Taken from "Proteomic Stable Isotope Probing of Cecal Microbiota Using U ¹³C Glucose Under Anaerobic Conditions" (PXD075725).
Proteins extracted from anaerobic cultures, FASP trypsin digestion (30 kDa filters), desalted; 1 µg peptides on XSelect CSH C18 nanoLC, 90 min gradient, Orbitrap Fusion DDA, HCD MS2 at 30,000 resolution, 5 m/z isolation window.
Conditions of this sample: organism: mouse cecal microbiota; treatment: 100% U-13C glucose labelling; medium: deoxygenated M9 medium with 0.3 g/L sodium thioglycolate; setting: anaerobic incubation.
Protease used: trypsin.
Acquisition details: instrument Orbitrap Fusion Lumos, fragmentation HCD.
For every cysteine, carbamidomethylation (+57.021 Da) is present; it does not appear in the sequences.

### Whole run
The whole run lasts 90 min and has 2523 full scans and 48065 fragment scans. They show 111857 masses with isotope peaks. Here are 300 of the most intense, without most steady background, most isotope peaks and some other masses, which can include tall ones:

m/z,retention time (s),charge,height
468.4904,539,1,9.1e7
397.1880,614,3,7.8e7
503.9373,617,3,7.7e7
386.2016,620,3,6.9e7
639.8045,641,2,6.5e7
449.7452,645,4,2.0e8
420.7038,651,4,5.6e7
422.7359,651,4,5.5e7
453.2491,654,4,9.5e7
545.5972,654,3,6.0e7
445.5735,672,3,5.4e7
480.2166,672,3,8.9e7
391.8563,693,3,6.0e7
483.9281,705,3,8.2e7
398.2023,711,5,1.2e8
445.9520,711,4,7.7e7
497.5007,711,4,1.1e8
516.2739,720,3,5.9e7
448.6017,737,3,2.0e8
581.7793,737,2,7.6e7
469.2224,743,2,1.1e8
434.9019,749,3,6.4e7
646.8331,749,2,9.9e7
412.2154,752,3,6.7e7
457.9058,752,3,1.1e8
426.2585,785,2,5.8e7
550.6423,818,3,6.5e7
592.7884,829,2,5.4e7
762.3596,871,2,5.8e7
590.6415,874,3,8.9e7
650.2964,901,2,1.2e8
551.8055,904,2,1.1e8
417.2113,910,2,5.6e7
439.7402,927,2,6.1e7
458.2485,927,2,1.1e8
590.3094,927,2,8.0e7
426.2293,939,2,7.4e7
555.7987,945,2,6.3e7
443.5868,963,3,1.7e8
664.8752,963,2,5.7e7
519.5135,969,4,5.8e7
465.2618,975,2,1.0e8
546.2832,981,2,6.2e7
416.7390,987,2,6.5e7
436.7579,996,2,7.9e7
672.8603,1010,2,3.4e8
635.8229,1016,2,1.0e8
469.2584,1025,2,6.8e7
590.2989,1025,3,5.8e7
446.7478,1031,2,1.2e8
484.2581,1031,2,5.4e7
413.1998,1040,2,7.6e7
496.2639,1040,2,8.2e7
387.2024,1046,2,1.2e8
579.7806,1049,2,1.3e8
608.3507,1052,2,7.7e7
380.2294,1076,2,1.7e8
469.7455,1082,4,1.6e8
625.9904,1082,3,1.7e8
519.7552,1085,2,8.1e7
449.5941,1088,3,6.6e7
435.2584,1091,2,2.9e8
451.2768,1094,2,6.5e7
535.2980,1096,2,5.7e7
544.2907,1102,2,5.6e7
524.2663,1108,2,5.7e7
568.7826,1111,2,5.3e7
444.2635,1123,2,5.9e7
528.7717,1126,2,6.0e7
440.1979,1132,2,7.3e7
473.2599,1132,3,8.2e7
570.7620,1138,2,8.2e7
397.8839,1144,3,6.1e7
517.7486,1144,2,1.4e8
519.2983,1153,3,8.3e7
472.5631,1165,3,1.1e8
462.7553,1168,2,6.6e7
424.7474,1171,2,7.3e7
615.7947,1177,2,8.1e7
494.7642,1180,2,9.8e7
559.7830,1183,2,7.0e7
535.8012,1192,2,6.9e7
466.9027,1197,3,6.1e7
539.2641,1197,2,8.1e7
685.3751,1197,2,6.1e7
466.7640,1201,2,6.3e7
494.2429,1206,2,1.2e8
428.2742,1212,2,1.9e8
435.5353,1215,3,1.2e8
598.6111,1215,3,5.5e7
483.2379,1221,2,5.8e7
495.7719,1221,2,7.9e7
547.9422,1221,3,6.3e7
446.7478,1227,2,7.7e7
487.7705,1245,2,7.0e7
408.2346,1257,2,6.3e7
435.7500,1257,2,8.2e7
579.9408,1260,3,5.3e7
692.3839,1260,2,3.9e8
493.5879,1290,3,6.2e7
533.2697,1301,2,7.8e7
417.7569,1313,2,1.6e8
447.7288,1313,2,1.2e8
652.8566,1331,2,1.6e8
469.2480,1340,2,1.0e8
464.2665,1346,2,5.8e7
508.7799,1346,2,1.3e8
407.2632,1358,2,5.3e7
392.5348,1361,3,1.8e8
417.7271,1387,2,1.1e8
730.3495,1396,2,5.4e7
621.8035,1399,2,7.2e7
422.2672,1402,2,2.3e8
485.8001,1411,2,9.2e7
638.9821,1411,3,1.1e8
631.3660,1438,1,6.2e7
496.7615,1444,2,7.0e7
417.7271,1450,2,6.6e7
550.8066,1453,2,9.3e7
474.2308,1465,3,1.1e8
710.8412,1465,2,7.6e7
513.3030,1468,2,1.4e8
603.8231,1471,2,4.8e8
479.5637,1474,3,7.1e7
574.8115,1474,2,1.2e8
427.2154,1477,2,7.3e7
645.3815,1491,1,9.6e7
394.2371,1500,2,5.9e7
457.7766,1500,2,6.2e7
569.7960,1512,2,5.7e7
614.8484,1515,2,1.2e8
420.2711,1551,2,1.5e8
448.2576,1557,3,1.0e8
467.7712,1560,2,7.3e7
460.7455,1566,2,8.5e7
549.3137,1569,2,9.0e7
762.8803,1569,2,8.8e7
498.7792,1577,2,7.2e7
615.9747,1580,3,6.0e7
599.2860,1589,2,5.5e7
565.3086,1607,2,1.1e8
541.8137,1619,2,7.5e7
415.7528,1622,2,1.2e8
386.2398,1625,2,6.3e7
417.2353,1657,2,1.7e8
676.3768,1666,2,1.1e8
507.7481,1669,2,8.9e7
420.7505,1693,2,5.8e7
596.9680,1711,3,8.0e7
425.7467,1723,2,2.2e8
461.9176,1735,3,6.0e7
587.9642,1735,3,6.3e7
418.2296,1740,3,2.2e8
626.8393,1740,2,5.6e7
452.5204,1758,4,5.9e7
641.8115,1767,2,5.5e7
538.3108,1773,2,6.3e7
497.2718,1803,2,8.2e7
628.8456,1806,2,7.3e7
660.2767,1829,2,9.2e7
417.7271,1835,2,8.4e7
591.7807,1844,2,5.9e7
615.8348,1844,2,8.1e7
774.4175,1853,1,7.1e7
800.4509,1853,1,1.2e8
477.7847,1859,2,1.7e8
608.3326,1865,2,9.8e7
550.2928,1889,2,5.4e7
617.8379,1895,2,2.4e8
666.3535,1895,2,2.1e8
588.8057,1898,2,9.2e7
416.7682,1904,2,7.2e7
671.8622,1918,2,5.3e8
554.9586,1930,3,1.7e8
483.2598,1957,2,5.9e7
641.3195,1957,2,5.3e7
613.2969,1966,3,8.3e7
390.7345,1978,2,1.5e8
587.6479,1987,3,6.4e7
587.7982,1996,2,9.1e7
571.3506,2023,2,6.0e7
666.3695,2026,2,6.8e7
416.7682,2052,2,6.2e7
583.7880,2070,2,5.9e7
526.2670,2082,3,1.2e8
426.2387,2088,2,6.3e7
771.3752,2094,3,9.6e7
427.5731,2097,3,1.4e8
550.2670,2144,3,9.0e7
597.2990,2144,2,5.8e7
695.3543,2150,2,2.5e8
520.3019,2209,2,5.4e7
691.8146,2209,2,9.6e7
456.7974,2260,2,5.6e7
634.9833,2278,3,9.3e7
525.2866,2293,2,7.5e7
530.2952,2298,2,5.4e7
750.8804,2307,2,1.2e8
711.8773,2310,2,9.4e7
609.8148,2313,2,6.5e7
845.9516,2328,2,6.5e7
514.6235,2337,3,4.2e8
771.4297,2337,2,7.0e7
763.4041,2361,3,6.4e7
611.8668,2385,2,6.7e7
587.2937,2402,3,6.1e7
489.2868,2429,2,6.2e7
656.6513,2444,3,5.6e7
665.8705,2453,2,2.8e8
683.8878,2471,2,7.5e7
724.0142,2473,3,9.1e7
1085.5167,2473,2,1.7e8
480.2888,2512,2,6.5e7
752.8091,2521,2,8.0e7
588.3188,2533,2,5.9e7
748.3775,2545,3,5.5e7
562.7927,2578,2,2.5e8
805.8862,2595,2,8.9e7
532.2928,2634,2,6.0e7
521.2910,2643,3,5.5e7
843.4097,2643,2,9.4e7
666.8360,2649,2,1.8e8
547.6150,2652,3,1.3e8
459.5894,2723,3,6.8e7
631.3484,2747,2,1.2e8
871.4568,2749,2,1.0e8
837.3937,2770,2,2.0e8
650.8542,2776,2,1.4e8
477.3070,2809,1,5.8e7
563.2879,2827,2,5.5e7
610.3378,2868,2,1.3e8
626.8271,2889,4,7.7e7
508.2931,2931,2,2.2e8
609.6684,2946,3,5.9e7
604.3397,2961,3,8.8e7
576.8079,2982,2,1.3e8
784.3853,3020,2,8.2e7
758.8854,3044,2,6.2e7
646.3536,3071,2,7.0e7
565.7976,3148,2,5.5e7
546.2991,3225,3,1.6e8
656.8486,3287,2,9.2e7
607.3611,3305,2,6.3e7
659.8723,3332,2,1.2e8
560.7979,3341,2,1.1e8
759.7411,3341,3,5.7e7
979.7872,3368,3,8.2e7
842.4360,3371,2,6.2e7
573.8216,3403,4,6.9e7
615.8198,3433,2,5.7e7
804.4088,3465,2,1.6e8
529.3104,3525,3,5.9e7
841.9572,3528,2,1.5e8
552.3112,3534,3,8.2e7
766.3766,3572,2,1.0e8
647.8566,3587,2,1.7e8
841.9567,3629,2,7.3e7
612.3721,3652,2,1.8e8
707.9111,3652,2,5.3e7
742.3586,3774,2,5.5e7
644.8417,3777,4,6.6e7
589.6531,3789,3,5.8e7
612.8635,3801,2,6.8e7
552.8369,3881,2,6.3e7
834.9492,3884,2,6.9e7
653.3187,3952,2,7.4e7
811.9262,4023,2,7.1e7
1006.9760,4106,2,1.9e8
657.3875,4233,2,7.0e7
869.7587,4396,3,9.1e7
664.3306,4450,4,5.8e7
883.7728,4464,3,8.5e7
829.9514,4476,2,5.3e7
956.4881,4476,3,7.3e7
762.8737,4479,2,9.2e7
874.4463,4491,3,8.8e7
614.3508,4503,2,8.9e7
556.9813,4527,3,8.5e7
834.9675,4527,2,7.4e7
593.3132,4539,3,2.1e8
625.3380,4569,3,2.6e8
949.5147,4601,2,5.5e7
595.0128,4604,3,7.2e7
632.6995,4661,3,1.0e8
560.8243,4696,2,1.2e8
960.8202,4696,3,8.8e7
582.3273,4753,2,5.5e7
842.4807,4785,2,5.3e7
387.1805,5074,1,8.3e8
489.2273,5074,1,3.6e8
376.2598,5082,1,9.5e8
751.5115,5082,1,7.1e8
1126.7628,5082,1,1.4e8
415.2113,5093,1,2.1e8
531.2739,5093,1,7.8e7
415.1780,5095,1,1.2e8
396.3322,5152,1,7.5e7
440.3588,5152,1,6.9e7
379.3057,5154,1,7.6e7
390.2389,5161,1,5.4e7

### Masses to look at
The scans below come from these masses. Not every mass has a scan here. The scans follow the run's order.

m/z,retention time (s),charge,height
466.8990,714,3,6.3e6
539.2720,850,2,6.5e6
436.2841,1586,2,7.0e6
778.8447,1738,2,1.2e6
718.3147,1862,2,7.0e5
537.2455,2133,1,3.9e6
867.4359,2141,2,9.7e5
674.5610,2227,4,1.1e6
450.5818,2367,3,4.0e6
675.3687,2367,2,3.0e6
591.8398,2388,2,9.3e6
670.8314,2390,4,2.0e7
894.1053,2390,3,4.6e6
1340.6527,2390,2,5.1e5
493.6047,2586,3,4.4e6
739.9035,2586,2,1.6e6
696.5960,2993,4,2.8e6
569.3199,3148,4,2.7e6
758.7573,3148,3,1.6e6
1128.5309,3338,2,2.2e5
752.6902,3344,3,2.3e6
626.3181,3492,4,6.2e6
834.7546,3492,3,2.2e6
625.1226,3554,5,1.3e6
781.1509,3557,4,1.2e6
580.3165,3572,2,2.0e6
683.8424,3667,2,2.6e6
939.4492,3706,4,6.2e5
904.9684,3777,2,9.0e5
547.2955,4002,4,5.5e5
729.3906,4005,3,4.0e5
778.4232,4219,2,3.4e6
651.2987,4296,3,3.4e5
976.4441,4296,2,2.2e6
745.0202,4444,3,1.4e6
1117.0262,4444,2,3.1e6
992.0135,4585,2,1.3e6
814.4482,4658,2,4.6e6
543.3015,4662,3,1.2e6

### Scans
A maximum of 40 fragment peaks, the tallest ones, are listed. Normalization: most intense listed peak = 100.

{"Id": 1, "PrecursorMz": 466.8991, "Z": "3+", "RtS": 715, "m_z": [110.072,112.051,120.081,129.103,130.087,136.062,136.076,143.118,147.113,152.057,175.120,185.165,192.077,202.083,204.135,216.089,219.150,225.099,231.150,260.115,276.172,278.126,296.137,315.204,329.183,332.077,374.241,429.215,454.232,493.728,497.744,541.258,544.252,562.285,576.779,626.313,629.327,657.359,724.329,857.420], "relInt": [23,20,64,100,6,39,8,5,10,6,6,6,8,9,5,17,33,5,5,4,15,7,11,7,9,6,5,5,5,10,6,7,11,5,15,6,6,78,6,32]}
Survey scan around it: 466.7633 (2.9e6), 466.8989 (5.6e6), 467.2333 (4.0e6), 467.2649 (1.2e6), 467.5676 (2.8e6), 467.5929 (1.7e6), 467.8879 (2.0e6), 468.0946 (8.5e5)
Ions assigned: 147.113 = y1; 315.204 = y3; 857.420 = y8; 429.215 = y8++; 497.744 = y9++; 541.258 = y10++; 576.779 = y11++; 626.313 = y12++; 129.103 = y1-H2O; 130.087 = y1-NH3; 219.150 = a2; 278.126 = int. ASH-H2O; 296.137 = int. ASH; 110.072 = immonium H; 120.081 = immonium F
Best hit: FVASHPGEVCPAK (99%)

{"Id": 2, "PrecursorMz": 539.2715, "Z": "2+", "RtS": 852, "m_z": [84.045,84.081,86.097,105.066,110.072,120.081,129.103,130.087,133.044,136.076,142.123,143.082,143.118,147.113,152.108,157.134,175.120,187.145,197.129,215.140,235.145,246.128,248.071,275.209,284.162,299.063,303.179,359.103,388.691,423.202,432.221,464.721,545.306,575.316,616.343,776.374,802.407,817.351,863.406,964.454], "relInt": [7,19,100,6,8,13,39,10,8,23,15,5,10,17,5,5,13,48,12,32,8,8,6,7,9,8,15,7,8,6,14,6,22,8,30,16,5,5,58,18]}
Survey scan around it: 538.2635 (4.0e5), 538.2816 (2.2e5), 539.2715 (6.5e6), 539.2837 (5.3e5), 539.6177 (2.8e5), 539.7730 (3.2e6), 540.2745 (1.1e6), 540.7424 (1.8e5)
Ions assigned: 175.120 = y1; 303.179 = y3; 432.221 = y4; 545.306 = y5; 616.343 = y6; 776.374 = y7; 388.691 = y7++; 863.406 = y8; 964.454 = y9; 215.140 = b2; 423.202 = y8-H2O++; 197.129 = b2-H2O; 284.162 = b3-H2O; 187.145 = a2; 248.071 = int. SC; 84.045 = immonium E-H2O; 86.097 = immonium L/I; 133.044 = immonium C(cam)
Best hit: ITSCALEGAR (99%)

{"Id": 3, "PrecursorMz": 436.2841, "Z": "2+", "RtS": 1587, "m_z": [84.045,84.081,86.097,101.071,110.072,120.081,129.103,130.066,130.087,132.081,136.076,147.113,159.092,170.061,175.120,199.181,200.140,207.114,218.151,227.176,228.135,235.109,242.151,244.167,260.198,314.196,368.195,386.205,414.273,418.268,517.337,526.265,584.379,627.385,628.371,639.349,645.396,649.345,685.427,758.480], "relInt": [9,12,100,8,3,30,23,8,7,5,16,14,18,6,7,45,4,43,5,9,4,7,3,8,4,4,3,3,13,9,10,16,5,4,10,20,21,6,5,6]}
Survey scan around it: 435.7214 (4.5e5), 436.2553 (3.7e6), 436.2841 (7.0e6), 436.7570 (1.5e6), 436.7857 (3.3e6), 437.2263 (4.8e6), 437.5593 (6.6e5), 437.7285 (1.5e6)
Ions assigned: 147.113 = y1; 260.198 = y2; 418.268 = y4; 517.337 = y5; 645.396 = y6; 758.480 = y7; 227.176 = b2; 129.103 = y1-H2O; 130.087 = y1-NH3; 627.385 = y6-H2O; 628.371 = y6-NH3; 314.196 = y6-H2O++; 199.181 = a2; 200.140 = int. QV-CO; 228.135 = int. QV; 242.151 = int. LQ; 386.205 = int. QVSA; 84.045 = immonium Q-NH3; 84.081 = immonium K-NH3; 86.097 = immonium L/I; 101.071 = immonium Q
Best hit: LLQVSAIK (95%)

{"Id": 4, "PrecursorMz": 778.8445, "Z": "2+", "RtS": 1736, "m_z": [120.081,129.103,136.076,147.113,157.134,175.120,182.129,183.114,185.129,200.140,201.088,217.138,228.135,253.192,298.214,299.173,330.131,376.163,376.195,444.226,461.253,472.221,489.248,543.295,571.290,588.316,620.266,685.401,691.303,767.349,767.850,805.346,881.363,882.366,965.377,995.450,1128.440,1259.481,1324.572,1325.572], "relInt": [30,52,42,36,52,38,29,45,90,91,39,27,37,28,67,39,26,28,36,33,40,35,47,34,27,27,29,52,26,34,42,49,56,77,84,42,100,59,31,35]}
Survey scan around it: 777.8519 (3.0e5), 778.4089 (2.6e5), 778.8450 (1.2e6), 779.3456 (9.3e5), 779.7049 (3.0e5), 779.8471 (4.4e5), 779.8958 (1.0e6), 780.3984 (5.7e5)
Ions assigned: 175.120 = y1; 376.195 = y3; 620.266 = y5; 691.303 = y6; 805.346 = y7; 965.377 = y8; 1128.440 = y9; 1259.481 = y10; 185.129 = b2; 298.214 = b3; 157.134 = a2; 136.076 = immonium Y
Best hit: IAIMYCNAEDNSR (99%)

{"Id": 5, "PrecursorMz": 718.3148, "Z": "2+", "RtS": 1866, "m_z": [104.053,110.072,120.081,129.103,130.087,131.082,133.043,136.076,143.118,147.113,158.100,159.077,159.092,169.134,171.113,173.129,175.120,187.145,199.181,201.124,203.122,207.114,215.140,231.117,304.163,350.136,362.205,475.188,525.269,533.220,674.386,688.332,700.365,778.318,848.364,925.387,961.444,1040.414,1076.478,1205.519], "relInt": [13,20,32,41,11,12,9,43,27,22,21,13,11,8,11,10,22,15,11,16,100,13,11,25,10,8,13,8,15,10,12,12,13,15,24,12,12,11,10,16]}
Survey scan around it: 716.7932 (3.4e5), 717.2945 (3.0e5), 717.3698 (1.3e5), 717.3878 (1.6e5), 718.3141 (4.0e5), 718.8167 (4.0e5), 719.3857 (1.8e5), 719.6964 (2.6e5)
Ions assigned: 147.113 = y1; 362.205 = y3; 525.269 = y4; 688.332 = y5; 848.364 = y6; 961.444 = y7; 1076.478 = y8; 1205.519 = y9; 231.117 = b2; 475.188 = b4; 129.103 = y1-H2O; 130.087 = y1-NH3; 203.122 = a2; 104.053 = immonium M; 133.043 = immonium C(cam); 136.076 = immonium Y
Best hit: MVEDICYYNTK (99%)

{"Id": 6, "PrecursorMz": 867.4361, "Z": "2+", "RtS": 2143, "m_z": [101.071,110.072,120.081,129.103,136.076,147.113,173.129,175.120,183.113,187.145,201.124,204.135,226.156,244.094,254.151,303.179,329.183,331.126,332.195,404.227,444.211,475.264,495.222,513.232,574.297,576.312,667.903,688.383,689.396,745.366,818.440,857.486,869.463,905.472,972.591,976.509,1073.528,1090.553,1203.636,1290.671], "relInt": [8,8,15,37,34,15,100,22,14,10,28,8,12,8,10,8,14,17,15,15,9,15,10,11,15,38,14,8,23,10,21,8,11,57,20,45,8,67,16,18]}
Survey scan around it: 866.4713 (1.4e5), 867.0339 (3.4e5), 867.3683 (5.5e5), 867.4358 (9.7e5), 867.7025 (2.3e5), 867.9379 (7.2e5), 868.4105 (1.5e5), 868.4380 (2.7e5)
Ions assigned: 175.120 = y1; 303.179 = y2; 404.227 = y3; 475.264 = y4; 576.312 = y5; 689.396 = y6; 818.440 = y7; 905.472 = y8; 976.509 = y9; 1090.553 = y10; 1203.636 = y11; 1290.671 = y12; 201.124 = b2; 329.183 = b4; 444.211 = b5; 1073.528 = y10-NH3; 183.113 = b2-H2O; 254.151 = b3-H2O; 513.232 = b6-H2O; 173.129 = a2; 244.094 = int. AGD; 331.126 = int. SAGD; 101.071 = immonium Q
Best hit: LSAGDSLNASEITATQR (99%)

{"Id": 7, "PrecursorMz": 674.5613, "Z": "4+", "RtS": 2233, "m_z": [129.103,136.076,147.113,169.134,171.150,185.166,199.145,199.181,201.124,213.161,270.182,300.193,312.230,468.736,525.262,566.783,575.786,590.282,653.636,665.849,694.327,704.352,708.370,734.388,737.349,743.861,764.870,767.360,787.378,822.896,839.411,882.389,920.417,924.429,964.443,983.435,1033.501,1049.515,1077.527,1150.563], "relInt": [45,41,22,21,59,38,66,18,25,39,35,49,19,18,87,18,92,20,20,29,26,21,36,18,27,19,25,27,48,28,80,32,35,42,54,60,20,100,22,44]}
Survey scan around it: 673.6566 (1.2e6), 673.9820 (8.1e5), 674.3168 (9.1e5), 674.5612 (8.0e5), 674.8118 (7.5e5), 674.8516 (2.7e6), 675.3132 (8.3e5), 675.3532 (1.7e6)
Ions assigned: 694.327 = y10++; 743.861 = y11++; 787.378 = y12++; 822.896 = y13++; 653.636 = y16+++; 737.349 = b6; 136.076 = immonium Y
Best hit: KTNTEYPGCASVEIRDQYYNMR (60%)

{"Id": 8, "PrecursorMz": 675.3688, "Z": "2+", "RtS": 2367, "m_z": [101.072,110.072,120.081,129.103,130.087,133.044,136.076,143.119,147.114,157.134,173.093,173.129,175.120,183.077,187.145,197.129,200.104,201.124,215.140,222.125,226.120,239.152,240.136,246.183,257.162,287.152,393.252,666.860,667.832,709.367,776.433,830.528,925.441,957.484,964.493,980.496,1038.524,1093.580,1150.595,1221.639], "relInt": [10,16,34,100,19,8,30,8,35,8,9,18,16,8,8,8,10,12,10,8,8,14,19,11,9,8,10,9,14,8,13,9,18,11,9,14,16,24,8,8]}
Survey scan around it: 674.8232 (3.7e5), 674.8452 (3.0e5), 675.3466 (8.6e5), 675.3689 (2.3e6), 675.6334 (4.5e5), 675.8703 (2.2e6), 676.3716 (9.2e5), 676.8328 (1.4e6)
Ions assigned: 147.114 = y1; 246.183 = y2; 393.252 = y3; 980.496 = y8; 1093.580 = y9; 1221.639 = y10; 257.162 = b2; 957.484 = b8; 129.103 = y1-H2O; 130.087 = y1-NH3; 239.152 = b2-H2O; 240.136 = b2-NH3; 666.860 = prec-NH3++; 101.072 = immonium Q; 120.081 = immonium F
Best hit: KQIDELTEFVK (99%)

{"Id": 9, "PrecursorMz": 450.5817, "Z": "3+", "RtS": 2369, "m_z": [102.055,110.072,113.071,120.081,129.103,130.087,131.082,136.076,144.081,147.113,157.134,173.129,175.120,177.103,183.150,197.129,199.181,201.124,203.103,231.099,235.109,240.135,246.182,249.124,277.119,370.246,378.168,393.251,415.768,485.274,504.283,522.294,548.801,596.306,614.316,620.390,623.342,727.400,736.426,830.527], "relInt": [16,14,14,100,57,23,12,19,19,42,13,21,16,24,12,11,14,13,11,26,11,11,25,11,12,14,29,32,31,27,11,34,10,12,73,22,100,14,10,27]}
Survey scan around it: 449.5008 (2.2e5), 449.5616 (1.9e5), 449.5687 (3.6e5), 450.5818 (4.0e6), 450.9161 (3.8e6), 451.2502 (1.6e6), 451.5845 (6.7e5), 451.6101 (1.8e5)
The same neutral mass as scan 8, in a different charge state and at about the same time. Shared peaks include that scan's y1, y2 and y3.
Ions assigned: 147.113 = y1; 246.182 = y2; 393.251 = y3; 197.129 = y3++; 522.294 = y4; 623.342 = y5; 736.426 = y6; 370.246 = b3; 485.274 = b4; 614.316 = b5; 727.400 = b6; 129.103 = y1-H2O; 130.087 = y1-NH3; 504.283 = y4-H2O; 240.135 = b2-NH3; 596.306 = b5-H2O; 203.103 = int. TE-CO; 231.099 = int. TE; 249.124 = int. EF-CO; 277.119 = int. EF; 378.168 = int. TEF; 102.055 = immonium E; 120.081 = immonium F
Best hit: KQIDELTEFVK (99%)

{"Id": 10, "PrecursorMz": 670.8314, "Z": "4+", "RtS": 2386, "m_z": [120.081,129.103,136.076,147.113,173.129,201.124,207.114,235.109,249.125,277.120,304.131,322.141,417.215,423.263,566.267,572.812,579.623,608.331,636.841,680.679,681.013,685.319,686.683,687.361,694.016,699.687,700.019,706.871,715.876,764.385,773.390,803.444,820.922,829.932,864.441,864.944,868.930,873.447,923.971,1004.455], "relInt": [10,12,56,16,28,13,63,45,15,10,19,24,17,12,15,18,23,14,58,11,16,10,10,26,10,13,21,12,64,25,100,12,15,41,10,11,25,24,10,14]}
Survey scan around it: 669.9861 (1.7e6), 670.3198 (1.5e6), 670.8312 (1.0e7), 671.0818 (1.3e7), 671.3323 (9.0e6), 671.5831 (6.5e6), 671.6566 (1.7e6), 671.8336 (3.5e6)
Ions assigned: 147.113 = y1; 423.263 = y3; 803.444 = y6; 572.812 = y10++; 608.331 = y11++; 636.841 = y12++; 687.361 = y13++; 715.876 = y14++; 773.390 = y15++; 829.932 = y16++; 873.447 = y17++; 923.971 = y18++; 686.683 = y20+++; 235.109 = b2; 322.141 = b3; 566.267 = b5; 129.103 = y1-H2O; 706.871 = y14-H2O++; 764.385 = y15-H2O++; 820.922 = y16-H2O++; 864.441 = y17-H2O++; 304.131 = b3-H2O; 417.215 = b4-H2O; 1004.455 = b10-H2O; 207.114 = a2; 173.129 = int. SL-CO; 201.124 = int. SL; 136.076 = immonium Y; 864.944 = y17-H2O++ M+1
Best hit: YASLMGPNTSLDGTGAGGNIHKDYIK (99%)

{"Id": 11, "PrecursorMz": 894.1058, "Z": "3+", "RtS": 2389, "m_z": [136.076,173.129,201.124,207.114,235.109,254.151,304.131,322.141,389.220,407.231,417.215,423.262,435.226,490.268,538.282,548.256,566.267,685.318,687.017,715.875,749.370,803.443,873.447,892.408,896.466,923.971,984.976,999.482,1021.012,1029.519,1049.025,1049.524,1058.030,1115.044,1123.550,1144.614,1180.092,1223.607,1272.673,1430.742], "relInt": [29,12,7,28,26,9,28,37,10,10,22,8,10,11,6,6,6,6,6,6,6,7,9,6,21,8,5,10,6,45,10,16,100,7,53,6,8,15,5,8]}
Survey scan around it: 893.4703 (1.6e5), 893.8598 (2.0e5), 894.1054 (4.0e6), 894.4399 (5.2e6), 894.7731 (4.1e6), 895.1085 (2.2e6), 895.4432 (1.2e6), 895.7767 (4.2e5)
Same neutral mass as scan 10, at another charge and at about the same time. Recurring here: that scan's b2, b3, b5, y3, y6, y14++, y17++ and y18++.
Ions assigned: 423.262 = y3; 803.443 = y6; 1144.614 = y10; 1272.673 = y12; 1430.742 = y14; 715.875 = y14++; 873.447 = y17++; 923.971 = y18++; 1029.519 = y20++; 1058.030 = y21++; 1123.550 = y22++; 1180.092 = y23++; 1223.607 = y24++; 235.109 = b2; 322.141 = b3; 435.226 = b4; 566.267 = b5; 1021.012 = y20-NH3++; 1049.025 = y21-H2O++; 1049.524 = y21-NH3++; 1115.044 = y22-NH3++; 304.131 = b3-H2O; 417.215 = b4-H2O; 548.256 = b5-H2O; 207.114 = a2; 407.231 = a4; 173.129 = int. SL-CO; 201.124 = int. SL; 136.076 = immonium Y
Best hit: YASLMGPNTSLDGTGAGGNIHKDYIK (99%)

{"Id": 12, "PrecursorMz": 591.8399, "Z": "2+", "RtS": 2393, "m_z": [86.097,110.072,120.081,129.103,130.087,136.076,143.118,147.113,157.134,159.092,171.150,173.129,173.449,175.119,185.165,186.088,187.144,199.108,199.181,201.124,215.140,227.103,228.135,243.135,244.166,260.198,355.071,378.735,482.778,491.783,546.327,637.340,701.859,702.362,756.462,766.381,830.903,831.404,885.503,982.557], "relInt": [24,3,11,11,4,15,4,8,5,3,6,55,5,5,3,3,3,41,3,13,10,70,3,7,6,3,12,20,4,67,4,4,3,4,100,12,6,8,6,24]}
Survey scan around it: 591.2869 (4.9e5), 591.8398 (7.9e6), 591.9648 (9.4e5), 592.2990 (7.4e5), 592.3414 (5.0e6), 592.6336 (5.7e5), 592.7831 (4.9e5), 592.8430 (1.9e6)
Ions assigned: 147.113 = y1; 260.198 = y2; 546.327 = y5; 756.462 = y7; 378.735 = y7++; 885.503 = y8; 982.557 = y9; 491.783 = y9++; 201.124 = b2; 129.103 = y1-H2O; 130.087 = y1-NH3; 482.778 = y9-H2O++; 173.129 = a2; 199.108 = int. PE-CO; 227.103 = int. PE; 228.135 = int. IN; 86.097 = immonium L/I
Best hit: SLPEPINTALK (99%)

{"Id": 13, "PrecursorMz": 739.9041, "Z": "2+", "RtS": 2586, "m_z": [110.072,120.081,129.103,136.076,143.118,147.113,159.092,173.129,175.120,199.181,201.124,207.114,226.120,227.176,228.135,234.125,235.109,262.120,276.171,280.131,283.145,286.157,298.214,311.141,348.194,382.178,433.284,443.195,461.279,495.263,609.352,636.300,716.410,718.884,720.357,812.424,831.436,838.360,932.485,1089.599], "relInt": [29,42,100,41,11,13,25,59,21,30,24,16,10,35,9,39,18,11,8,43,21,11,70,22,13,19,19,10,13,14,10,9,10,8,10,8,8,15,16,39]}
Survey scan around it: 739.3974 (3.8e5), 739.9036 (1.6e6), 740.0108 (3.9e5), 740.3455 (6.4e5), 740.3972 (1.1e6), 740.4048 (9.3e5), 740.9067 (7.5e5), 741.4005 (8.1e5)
Ions assigned: 147.113 = y1; 1089.599 = y10; 609.352 = y11++; 262.120 = b2; 129.103 = y1-H2O; 234.125 = a2; 120.081 = immonium F
Best hit: NFKPDFVVLNASK (90%)

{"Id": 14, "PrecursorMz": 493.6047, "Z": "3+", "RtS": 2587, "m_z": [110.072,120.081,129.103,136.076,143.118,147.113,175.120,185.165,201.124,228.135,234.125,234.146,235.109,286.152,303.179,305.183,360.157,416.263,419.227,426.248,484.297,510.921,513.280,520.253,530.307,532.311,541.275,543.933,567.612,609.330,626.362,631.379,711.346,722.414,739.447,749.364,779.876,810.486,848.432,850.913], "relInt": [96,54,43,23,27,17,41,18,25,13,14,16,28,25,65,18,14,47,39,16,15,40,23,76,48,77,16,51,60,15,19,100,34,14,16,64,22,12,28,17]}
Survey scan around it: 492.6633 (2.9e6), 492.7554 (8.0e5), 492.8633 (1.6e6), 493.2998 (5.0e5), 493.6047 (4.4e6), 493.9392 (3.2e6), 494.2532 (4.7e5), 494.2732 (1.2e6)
Ions assigned: 147.113 = y1; 234.146 = y2; 305.183 = y3; 419.227 = y4; 532.311 = y5; 631.379 = y6; 749.364 = b6; 848.432 = b7; 129.103 = y1-H2O; 234.125 = a2; 360.157 = int. PDF; 120.081 = immonium F
Best hit: NFKPDFVVLNASK (99%)

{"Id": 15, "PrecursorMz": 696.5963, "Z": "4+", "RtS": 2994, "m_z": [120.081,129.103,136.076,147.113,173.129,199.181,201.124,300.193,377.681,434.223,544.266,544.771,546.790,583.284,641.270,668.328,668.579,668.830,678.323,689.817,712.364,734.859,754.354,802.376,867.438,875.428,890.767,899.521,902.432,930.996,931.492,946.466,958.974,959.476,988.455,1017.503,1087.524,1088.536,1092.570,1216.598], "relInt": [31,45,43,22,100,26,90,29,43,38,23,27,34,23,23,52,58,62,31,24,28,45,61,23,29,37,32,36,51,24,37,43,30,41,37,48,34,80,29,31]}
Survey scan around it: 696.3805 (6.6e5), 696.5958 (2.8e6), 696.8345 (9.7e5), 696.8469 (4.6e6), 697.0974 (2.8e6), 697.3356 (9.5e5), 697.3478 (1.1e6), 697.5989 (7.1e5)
Ions assigned: 147.113 = y1; 712.364 = y6; 875.428 = y7; 946.466 = y8; 1017.503 = y9; 1088.536 = y10; 544.771 = y10++; 1216.598 = y11; 902.432 = y17++; 958.974 = y18++; 890.767 = y24+++; 668.328 = y24++++; 754.354 = b6; 377.681 = b6++; 867.438 = b7; 434.223 = b7++; 734.859 = b13++; 129.103 = y1-H2O; 668.830 = b12-H2O++; 641.270 = int. PENYH; 136.076 = immonium Y; 668.579 = y24++++ M+1; 959.476 = y18++ M+1
Best hit: LPENYHIIGSTENVQAAAYHIEGEK (99%)

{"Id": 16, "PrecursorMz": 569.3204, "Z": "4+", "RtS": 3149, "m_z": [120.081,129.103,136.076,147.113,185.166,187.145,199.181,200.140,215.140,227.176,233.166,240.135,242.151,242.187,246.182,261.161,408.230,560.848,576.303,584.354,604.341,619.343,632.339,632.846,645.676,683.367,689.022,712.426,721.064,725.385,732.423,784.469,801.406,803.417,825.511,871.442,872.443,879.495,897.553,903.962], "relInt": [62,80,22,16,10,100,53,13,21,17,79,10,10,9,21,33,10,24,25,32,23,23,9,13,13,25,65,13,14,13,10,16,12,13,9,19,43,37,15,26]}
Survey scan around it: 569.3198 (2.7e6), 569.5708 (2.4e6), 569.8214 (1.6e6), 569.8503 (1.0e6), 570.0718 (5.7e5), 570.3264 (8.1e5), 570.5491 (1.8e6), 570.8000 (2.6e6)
Ions assigned: 147.113 = y1; 246.182 = y2; 803.417 = y7; 576.303 = y10++; 632.846 = y11++; 725.385 = y13++; 903.962 = y16++; 645.676 = y17+++; 683.367 = y18+++; 721.064 = y19+++; 227.176 = b2; 712.426 = b6; 825.511 = b7; 129.103 = y1-H2O; 199.181 = a2; 136.076 = immonium Y
Best hit: IILKEDIANLGYKDDVVEVK (99%)

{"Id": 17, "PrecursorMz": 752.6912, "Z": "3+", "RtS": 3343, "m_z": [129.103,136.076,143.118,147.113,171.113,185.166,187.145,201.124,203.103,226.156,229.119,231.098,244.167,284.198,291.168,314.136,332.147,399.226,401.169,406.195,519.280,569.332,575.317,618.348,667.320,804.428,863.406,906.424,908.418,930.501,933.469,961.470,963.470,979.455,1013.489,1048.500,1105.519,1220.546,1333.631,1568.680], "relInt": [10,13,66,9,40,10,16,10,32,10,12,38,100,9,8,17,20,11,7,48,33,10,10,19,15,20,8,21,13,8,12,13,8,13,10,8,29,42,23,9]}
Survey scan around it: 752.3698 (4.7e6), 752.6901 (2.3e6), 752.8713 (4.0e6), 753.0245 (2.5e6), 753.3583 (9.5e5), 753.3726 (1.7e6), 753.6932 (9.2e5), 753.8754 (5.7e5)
Ions assigned: 147.113 = y1; 244.167 = y2; 569.332 = y5; 906.424 = y16++; 1013.489 = y18++; 231.098 = b2; 332.147 = b3; 129.103 = y1-H2O; 226.156 = y2-H2O; 314.136 = b3-H2O; 203.103 = a2
Best hit: TETISGNAQWFEDHAPIDPK (90%)

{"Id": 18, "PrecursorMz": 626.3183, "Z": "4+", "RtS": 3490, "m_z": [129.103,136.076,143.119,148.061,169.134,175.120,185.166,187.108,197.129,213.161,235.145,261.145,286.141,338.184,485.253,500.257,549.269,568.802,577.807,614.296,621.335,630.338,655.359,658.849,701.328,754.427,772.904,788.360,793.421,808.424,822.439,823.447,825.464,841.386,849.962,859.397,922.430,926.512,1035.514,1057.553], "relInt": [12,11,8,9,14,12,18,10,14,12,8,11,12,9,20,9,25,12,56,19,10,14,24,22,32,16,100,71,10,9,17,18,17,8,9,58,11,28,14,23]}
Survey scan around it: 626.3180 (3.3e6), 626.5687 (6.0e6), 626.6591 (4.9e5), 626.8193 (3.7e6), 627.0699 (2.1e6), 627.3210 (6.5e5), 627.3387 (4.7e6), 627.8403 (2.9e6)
Ions assigned: 175.120 = y1; 338.184 = y2; 485.253 = y3; 614.296 = y4; 701.328 = y5; 788.360 = y6; 859.397 = y7; 549.269 = b5; 630.338 = b12++; 658.849 = b13++; 772.904 = b15++; 822.439 = b16++; 841.386 = y7-H2O; 621.335 = b12-H2O++; 286.141 = int. GLD; 136.076 = immonium Y
Best hit: KAGYEPGKDVTIGLDVASSEFYR (99%)

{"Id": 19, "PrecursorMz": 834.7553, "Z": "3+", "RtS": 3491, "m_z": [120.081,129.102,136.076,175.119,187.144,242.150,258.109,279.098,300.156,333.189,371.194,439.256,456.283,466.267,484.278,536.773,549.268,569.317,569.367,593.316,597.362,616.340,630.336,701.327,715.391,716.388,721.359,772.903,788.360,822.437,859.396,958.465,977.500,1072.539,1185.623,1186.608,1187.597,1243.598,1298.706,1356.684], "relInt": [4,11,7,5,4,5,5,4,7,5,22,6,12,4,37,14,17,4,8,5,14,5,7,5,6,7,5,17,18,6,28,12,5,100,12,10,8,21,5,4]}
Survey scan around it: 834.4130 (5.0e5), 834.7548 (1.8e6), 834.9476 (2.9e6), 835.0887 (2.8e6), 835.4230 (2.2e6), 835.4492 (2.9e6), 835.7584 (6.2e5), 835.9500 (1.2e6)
Same neutral mass as scan 18, in a different charge state and at about the same time. Recurring here: that scan's b5, b12++, b15++, b16++, y1, y5, y6 and y7.
Ions assigned: 175.119 = y1; 701.327 = y5; 788.360 = y6; 859.396 = y7; 958.465 = y8; 1243.598 = y11; 1356.684 = y12; 977.500 = y18++; 549.268 = b5; 630.336 = b12++; 715.391 = b14++; 772.903 = b15++; 822.437 = b16++; 120.081 = b3-H2O++; 136.076 = immonium Y
Best hit: KAGYEPGKDVTIGLDVASSEFYR (90%)
Apparently also in the isolation window: IAGELLPCVFHVSAR, 2+, precursor 834.95. Ions: 242.150 = b3; 333.189 = y3; 371.194 = b4; 484.278 = b5; 569.317 = y5; 597.362 = b6; 716.388 = y6; 1072.539 = y9; 1185.623 = y10; 1298.706 = y11

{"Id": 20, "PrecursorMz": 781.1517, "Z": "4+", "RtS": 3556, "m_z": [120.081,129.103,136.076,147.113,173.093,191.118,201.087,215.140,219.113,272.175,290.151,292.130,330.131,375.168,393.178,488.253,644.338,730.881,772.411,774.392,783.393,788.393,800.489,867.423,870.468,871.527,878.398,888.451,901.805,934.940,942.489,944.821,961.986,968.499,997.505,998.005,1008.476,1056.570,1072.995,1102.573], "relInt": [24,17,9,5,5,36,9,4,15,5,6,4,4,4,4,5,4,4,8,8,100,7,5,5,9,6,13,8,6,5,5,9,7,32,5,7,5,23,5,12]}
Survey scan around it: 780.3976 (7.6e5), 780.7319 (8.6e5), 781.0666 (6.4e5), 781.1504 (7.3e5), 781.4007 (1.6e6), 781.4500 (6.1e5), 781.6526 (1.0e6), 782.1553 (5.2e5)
Ions assigned: 147.113 = y1; 730.881 = y12++; 788.393 = y13++; 888.451 = y15++; 961.986 = y16++; 997.505 = y17++; 1102.573 = y19++; 901.805 = y23+++; 944.821 = y24+++; 968.499 = y25+++; 219.113 = b2; 290.151 = b3; 129.103 = y1-H2O; 191.118 = a2; 173.093 = int. AE-CO; 201.087 = int. AE; 330.131 = int. AEE; 120.081 = immonium F; 998.005 = y17++ M+1
Best hit: AFAEEEIKPIAFSLDQENRFPDEAVKK (90%)

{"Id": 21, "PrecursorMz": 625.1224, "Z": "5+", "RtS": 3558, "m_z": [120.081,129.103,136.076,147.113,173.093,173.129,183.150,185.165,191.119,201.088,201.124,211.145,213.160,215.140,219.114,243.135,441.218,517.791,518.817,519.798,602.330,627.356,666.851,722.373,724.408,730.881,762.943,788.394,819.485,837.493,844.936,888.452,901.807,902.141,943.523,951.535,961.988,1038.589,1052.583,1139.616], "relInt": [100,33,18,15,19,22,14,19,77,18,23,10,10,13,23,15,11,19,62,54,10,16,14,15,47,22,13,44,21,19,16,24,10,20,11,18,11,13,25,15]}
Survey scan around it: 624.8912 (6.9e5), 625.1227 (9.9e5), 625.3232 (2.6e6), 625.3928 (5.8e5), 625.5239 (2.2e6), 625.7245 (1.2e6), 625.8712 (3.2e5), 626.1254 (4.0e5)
The same neutral mass as scan 20, in a different charge state and at about the same time. The peaks in common include that scan's b2, y1, y12++, y13++, y15++, y16++ and y23+++.
Ions assigned: 147.113 = y1; 602.330 = y10++; 666.851 = y11++; 730.881 = y12++; 788.394 = y13++; 844.936 = y14++; 888.452 = y15++; 961.988 = y16++; 901.807 = y23+++; 219.114 = b2; 129.103 = y1-H2O; 722.373 = y12-NH3++; 191.119 = a2; 120.081 = immonium F; 902.141 = y23+++ M+1
Best hit: AFAEEEIKPIAFSLDQENRFPDEAVKK (90%)

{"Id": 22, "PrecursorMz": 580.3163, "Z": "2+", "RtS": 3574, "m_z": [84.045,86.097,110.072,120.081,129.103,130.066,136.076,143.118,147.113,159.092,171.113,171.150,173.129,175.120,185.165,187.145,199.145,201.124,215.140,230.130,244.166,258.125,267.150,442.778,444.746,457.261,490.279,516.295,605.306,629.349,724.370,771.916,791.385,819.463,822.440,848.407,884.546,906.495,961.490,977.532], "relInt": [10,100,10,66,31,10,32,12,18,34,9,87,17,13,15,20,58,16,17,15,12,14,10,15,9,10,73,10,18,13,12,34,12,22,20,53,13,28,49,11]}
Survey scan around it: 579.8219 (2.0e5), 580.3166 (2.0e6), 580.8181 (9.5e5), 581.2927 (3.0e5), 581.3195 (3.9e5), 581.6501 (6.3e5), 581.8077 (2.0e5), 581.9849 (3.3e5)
Ions assigned: 175.120 = y1; 490.279 = y4; 605.306 = y5; 791.385 = y6; 848.407 = y7; 961.490 = y8; 199.145 = b2; 171.150 = a2; 143.118 = int. LG-CO; 171.113 = int. LG; 86.097 = immonium L/I; 120.081 = immonium F; 159.092 = immonium W
Best hit: VVLGWDPAFR (99%)

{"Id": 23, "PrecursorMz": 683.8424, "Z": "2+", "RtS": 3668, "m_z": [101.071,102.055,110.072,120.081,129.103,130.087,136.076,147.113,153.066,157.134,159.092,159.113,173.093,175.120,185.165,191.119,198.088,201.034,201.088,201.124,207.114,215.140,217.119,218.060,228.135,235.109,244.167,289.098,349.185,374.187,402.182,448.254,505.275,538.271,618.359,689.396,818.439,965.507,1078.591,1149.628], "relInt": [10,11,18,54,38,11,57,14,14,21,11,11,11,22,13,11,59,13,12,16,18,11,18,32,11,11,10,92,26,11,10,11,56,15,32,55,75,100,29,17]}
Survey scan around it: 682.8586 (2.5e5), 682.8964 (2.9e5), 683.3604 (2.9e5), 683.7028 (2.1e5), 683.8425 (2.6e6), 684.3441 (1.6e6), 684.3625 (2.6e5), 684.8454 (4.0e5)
Ions assigned: 175.120 = y1; 349.185 = y3; 448.254 = y4; 505.275 = y5; 618.359 = y6; 689.396 = y7; 818.439 = y8; 965.507 = y9; 1078.591 = y10; 1149.628 = y11; 218.060 = b2; 289.098 = b3; 402.182 = b4; 374.187 = a4; 173.093 = int. EA-CO; 201.088 = int. EA; 102.055 = immonium E; 120.081 = immonium F
Best hit: GCALFEALGVSSR (99%)

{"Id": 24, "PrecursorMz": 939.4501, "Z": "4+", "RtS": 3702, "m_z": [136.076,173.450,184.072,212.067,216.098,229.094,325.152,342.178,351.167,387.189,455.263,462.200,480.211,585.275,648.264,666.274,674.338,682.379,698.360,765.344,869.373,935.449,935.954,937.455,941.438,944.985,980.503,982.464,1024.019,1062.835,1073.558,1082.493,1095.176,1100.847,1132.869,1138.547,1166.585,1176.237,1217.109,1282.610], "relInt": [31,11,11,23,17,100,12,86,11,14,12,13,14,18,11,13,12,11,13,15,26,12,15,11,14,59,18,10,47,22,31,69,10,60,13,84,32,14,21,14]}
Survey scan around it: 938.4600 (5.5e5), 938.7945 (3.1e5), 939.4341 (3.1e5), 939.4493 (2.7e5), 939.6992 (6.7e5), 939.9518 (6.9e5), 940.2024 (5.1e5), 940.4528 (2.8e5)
Ions assigned: 674.338 = y6; 1062.835 = y29+++; 1100.847 = y30+++; 1138.547 = y31+++; 1176.237 = y32+++; 229.094 = b2; 342.178 = b3; 455.263 = b4; 935.449 = y17-NH3++; 212.067 = b2-NH3; 325.152 = b3-NH3; 869.373 = b8-NH3; 387.189 = int. KEE; 935.954 = y17-NH3++ M+1
Best hit: NNILNSDDSNNAPKEELLEIAEKDDVEAPAEETK (60%)

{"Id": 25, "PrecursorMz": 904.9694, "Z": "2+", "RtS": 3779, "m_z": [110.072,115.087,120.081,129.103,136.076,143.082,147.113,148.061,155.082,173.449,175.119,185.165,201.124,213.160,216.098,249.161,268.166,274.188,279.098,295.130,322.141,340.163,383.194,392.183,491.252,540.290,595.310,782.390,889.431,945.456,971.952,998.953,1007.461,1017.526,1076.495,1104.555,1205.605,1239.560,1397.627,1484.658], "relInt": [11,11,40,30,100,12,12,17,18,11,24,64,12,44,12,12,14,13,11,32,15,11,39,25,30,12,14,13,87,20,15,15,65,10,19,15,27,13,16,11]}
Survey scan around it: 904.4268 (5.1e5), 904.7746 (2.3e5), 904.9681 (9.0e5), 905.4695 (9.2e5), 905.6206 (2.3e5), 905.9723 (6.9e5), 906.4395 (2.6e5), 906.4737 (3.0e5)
Ions assigned: 148.061 = y1; 295.130 = y2; 889.431 = y8; 1017.526 = y9; 1104.555 = y10; 1205.605 = y11; 213.160 = b2; 491.252 = b4; 185.165 = a2; 155.082 = int. PG; 279.098 = int. YD; 392.183 = int. LYD; 595.310 = int. PPGTIE; 120.081 = immonium F; 136.076 = immonium Y
Best hit: VLYDITSKPPGTIEFE (99%)

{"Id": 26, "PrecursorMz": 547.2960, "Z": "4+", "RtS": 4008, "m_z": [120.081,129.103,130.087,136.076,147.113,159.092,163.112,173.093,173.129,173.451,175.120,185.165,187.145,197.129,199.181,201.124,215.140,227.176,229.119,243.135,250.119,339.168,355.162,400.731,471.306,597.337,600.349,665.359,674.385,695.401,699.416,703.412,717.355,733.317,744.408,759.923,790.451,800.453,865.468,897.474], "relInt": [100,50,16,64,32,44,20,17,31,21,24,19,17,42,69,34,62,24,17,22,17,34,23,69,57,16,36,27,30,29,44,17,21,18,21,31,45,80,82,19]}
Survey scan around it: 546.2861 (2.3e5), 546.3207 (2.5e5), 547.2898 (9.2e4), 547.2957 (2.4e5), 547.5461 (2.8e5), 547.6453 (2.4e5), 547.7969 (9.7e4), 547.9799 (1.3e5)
Ions assigned: 147.113 = y1; 471.306 = y4; 600.349 = y5; 699.416 = y6; 243.135 = b2; 129.103 = y1-H2O; 130.087 = y1-NH3; 339.168 = b3-H2O; 215.140 = a2; 120.081 = immonium F; 159.092 = immonium W
Best hit: ELNVENKFWDVLVEPARK (90%)

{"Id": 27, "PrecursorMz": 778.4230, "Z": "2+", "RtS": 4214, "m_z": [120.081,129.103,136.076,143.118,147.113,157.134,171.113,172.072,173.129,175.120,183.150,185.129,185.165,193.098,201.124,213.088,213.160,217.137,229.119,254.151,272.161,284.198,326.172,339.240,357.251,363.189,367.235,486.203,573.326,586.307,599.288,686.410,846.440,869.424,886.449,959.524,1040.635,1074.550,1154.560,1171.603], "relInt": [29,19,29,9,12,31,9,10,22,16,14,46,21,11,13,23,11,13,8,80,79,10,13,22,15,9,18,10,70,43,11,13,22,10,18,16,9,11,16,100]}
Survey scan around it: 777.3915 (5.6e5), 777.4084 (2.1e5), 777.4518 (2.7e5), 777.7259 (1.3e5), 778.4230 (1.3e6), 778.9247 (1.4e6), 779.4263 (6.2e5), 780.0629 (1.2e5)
Ions assigned: 147.113 = y1; 363.189 = y3; 573.326 = y5; 686.410 = y6; 846.440 = y7; 959.524 = y8; 1074.550 = y9; 1171.603 = y10; 586.307 = y10++; 185.129 = b2; 272.161 = b3; 129.103 = y1-H2O; 254.151 = b3-H2O; 367.235 = b4-H2O; 157.134 = a2; 173.129 = int. SL-CO; 201.124 = int. SL; 213.088 = int. PD; 229.119 = int. DI; 326.172 = int. LPD; 486.203 = int. PDIC; 599.288 = int. PDICL
Best hit: LASLPDICLPLSEK (99%)

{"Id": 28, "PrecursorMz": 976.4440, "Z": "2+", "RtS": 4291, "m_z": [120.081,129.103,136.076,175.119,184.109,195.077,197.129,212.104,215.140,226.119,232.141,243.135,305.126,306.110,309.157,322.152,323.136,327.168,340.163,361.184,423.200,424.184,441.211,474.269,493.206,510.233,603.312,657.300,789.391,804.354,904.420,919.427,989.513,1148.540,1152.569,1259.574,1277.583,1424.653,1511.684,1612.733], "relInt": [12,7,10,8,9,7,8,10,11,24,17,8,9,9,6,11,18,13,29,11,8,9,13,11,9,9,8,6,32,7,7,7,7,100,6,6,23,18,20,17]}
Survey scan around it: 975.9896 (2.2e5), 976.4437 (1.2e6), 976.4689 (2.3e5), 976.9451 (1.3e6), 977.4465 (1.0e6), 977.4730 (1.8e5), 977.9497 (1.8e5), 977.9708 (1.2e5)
Ions assigned: 175.119 = y1; 232.141 = y2; 361.184 = y3; 474.269 = y4; 603.312 = y5; 789.391 = y6; 904.420 = y7; 1148.540 = y9; 1277.583 = y10; 1424.653 = y11; 1511.684 = y12; 1612.733 = y13; 919.427 = y15++; 212.104 = b2; 340.163 = b3; 441.211 = b4; 804.354 = b7; 1259.574 = y10-H2O; 195.077 = b2-NH3; 322.152 = b3-H2O; 323.136 = b3-NH3; 423.200 = b4-H2O; 424.184 = b4-NH3; 510.233 = b5-H2O; 657.300 = b6-H2O; 184.109 = a2; 215.140 = int. EI-CO; 226.119 = int. PQ; 243.135 = int. EI; 309.157 = int. PQT-H2O; 327.168 = int. PQT; 120.081 = immonium F
Best hit: NPQTSFEPFDWEIEGR (99%)

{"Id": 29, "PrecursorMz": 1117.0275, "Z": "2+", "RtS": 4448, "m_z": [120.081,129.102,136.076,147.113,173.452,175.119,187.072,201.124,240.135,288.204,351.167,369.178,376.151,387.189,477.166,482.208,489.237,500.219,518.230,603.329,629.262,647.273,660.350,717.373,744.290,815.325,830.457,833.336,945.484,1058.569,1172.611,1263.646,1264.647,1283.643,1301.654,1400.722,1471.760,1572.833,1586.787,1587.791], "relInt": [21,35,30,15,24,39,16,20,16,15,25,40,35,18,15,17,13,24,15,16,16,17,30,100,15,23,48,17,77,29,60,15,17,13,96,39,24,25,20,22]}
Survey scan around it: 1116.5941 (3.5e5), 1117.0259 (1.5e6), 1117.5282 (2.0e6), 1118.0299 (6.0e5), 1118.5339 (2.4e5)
Ions assigned: 175.119 = y1; 288.204 = y2; 603.329 = y5; 660.350 = y6; 717.373 = y7; 830.457 = y8; 945.484 = y9; 1058.569 = y10; 1172.611 = y11; 1301.654 = y12; 1400.722 = y13; 1471.760 = y14; 1586.787 = y15; 187.072 = b2; 387.189 = b4; 518.230 = b5; 647.273 = b6; 833.336 = b8; 1283.643 = y12-H2O; 369.178 = b4-H2O; 500.219 = b5-H2O; 629.262 = b6-H2O; 744.290 = b7-H2O; 815.325 = b8-H2O; 201.124 = int. VT; 477.166 = int. TMED; 1587.791 = y15 M+1
Best hit: EGVTMEDAVENIDIGGPSMLR (99%)

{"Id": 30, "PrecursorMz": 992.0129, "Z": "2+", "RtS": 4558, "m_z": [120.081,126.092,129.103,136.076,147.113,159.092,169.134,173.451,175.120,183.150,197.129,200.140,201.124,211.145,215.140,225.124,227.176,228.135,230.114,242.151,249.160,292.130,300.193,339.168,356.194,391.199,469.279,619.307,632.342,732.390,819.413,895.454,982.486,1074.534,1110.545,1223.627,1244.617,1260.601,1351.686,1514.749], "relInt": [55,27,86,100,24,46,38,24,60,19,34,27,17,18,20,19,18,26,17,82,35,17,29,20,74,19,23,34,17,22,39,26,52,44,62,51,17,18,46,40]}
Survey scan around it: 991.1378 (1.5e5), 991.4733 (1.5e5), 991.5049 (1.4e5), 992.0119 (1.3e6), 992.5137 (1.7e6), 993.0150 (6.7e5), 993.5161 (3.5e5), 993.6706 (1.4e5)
Ions assigned: 175.120 = y1; 619.307 = y5; 732.390 = y6; 895.454 = y7; 982.486 = y8; 1110.545 = y9; 1223.627 = y10; 1351.686 = y11; 1514.749 = y12; 242.151 = b2; 356.194 = b3; 469.279 = b4; 632.342 = b5; 225.124 = b2-NH3; 339.168 = b3-NH3; 200.140 = int. NL-CO; 201.124 = int. LS; 228.135 = int. NL; 292.130 = int. YQ; 391.199 = int. NLY; 136.076 = immonium Y
Best hit: LQNLYQLQSYLSEIDR (99%)

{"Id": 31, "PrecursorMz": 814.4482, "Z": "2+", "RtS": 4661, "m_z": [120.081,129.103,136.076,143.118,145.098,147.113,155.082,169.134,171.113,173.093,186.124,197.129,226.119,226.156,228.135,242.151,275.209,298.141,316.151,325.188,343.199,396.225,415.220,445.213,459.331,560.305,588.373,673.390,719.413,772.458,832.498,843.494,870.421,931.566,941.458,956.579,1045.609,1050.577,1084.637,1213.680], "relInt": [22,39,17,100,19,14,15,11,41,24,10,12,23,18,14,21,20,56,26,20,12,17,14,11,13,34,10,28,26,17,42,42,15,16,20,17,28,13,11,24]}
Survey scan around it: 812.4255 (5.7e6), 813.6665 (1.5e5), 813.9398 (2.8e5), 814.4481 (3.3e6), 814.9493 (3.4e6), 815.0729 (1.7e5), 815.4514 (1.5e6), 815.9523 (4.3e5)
Ions assigned: 147.113 = y1; 560.305 = y5; 673.390 = y6; 772.458 = y7; 843.494 = y8; 956.579 = y9; 1084.637 = y10; 1213.680 = y11; 316.151 = b3; 415.220 = b4; 129.103 = y1-H2O; 298.141 = b3-H2O; 1050.577 = b10-H2O
Best hit: DSLVEQIAVIGENLK (99%)

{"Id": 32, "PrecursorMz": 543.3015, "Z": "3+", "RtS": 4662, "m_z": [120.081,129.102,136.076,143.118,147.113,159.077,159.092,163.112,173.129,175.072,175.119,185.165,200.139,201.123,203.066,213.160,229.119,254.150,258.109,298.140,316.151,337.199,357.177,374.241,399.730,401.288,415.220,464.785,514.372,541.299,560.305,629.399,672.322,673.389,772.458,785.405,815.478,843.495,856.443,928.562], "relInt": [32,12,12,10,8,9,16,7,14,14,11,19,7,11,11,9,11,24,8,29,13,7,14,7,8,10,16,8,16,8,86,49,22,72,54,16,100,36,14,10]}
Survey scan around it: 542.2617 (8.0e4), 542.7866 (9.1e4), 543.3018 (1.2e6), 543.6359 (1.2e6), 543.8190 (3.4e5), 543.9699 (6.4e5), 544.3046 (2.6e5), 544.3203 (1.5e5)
Same neutral mass as scan 31, in a different charge state and at about the same time. Recurring here: scan 31's b3, b4, y1, y5, y6, y7 and y8.
Ions assigned: 147.113 = y1; 374.241 = y3; 560.305 = y5; 673.389 = y6; 337.199 = y6++; 772.458 = y7; 843.495 = y8; 203.066 = b2; 316.151 = b3; 415.220 = b4; 672.322 = b6; 785.405 = b7; 856.443 = b8; 129.102 = y1-H2O; 298.140 = b3-H2O; 175.072 = a2; 173.129 = int. SL-CO; 185.165 = int. LV-CO; 201.123 = int. SL; 213.160 = int. LV; 229.119 = int. VE; 258.109 = int. EQ; 357.177 = int. VEQ
Best hit: DSLVEQIAVIGENLK (99%)

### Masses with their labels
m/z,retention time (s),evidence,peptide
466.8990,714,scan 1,FVASHPGEVCPAK
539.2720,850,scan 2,ITSCALEGAR
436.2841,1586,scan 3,LLQVSAIK
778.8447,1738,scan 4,IAIMYCNAEDNSR
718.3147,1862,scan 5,MVEDICYYNTK
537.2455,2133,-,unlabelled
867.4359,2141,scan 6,LSAGDSLNASEITATQR
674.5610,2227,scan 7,KTNTEYPGCASVEIRDQYYNMR (uncertain)
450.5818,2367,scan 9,KQIDELTEFVK
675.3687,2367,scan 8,KQIDELTEFVK
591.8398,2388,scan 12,SLPEPINTALK
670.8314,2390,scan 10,YASLMGPNTSLDGTGAGGNIHKDYIK
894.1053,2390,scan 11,YASLMGPNTSLDGTGAGGNIHKDYIK
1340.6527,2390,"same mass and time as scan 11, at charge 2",YASLMGPNTSLDGTGAGGNIHKDYIK
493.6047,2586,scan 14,NFKPDFVVLNASK
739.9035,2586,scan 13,NFKPDFVVLNASK
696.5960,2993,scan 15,LPENYHIIGSTENVQAAAYHIEGEK
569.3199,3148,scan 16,IILKEDIANLGYKDDVVEVK
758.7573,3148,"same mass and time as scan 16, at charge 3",IILKEDIANLGYKDDVVEVK
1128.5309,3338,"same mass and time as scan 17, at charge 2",TETISGNAQWFEDHAPIDPK
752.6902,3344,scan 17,TETISGNAQWFEDHAPIDPK
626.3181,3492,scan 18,KAGYEPGKDVTIGLDVASSEFYR
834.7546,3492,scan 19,KAGYEPGKDVTIGLDVASSEFYR
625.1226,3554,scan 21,AFAEEEIKPIAFSLDQENRFPDEAVKK
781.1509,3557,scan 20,AFAEEEIKPIAFSLDQENRFPDEAVKK
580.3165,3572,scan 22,VVLGWDPAFR
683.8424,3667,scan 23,GCALFEALGVSSR
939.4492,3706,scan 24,NNILNSDDSNNAPKEELLEIAEKDDVEAPAEETK (uncertain)
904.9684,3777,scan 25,VLYDITSKPPGTIEFE
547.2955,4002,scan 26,ELNVENKFWDVLVEPARK
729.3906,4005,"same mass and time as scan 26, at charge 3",ELNVENKFWDVLVEPARK
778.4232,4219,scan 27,LASLPDICLPLSEK
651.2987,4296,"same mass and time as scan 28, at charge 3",NPQTSFEPFDWEIEGR
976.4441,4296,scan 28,NPQTSFEPFDWEIEGR
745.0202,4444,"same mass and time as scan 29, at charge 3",EGVTMEDAVENIDIGGPSMLR
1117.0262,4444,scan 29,EGVTMEDAVENIDIGGPSMLR
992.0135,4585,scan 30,LQNLYQLQSYLSEIDR
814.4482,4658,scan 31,DSLVEQIAVIGENLK
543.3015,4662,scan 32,DSLVEQIAVIGENLK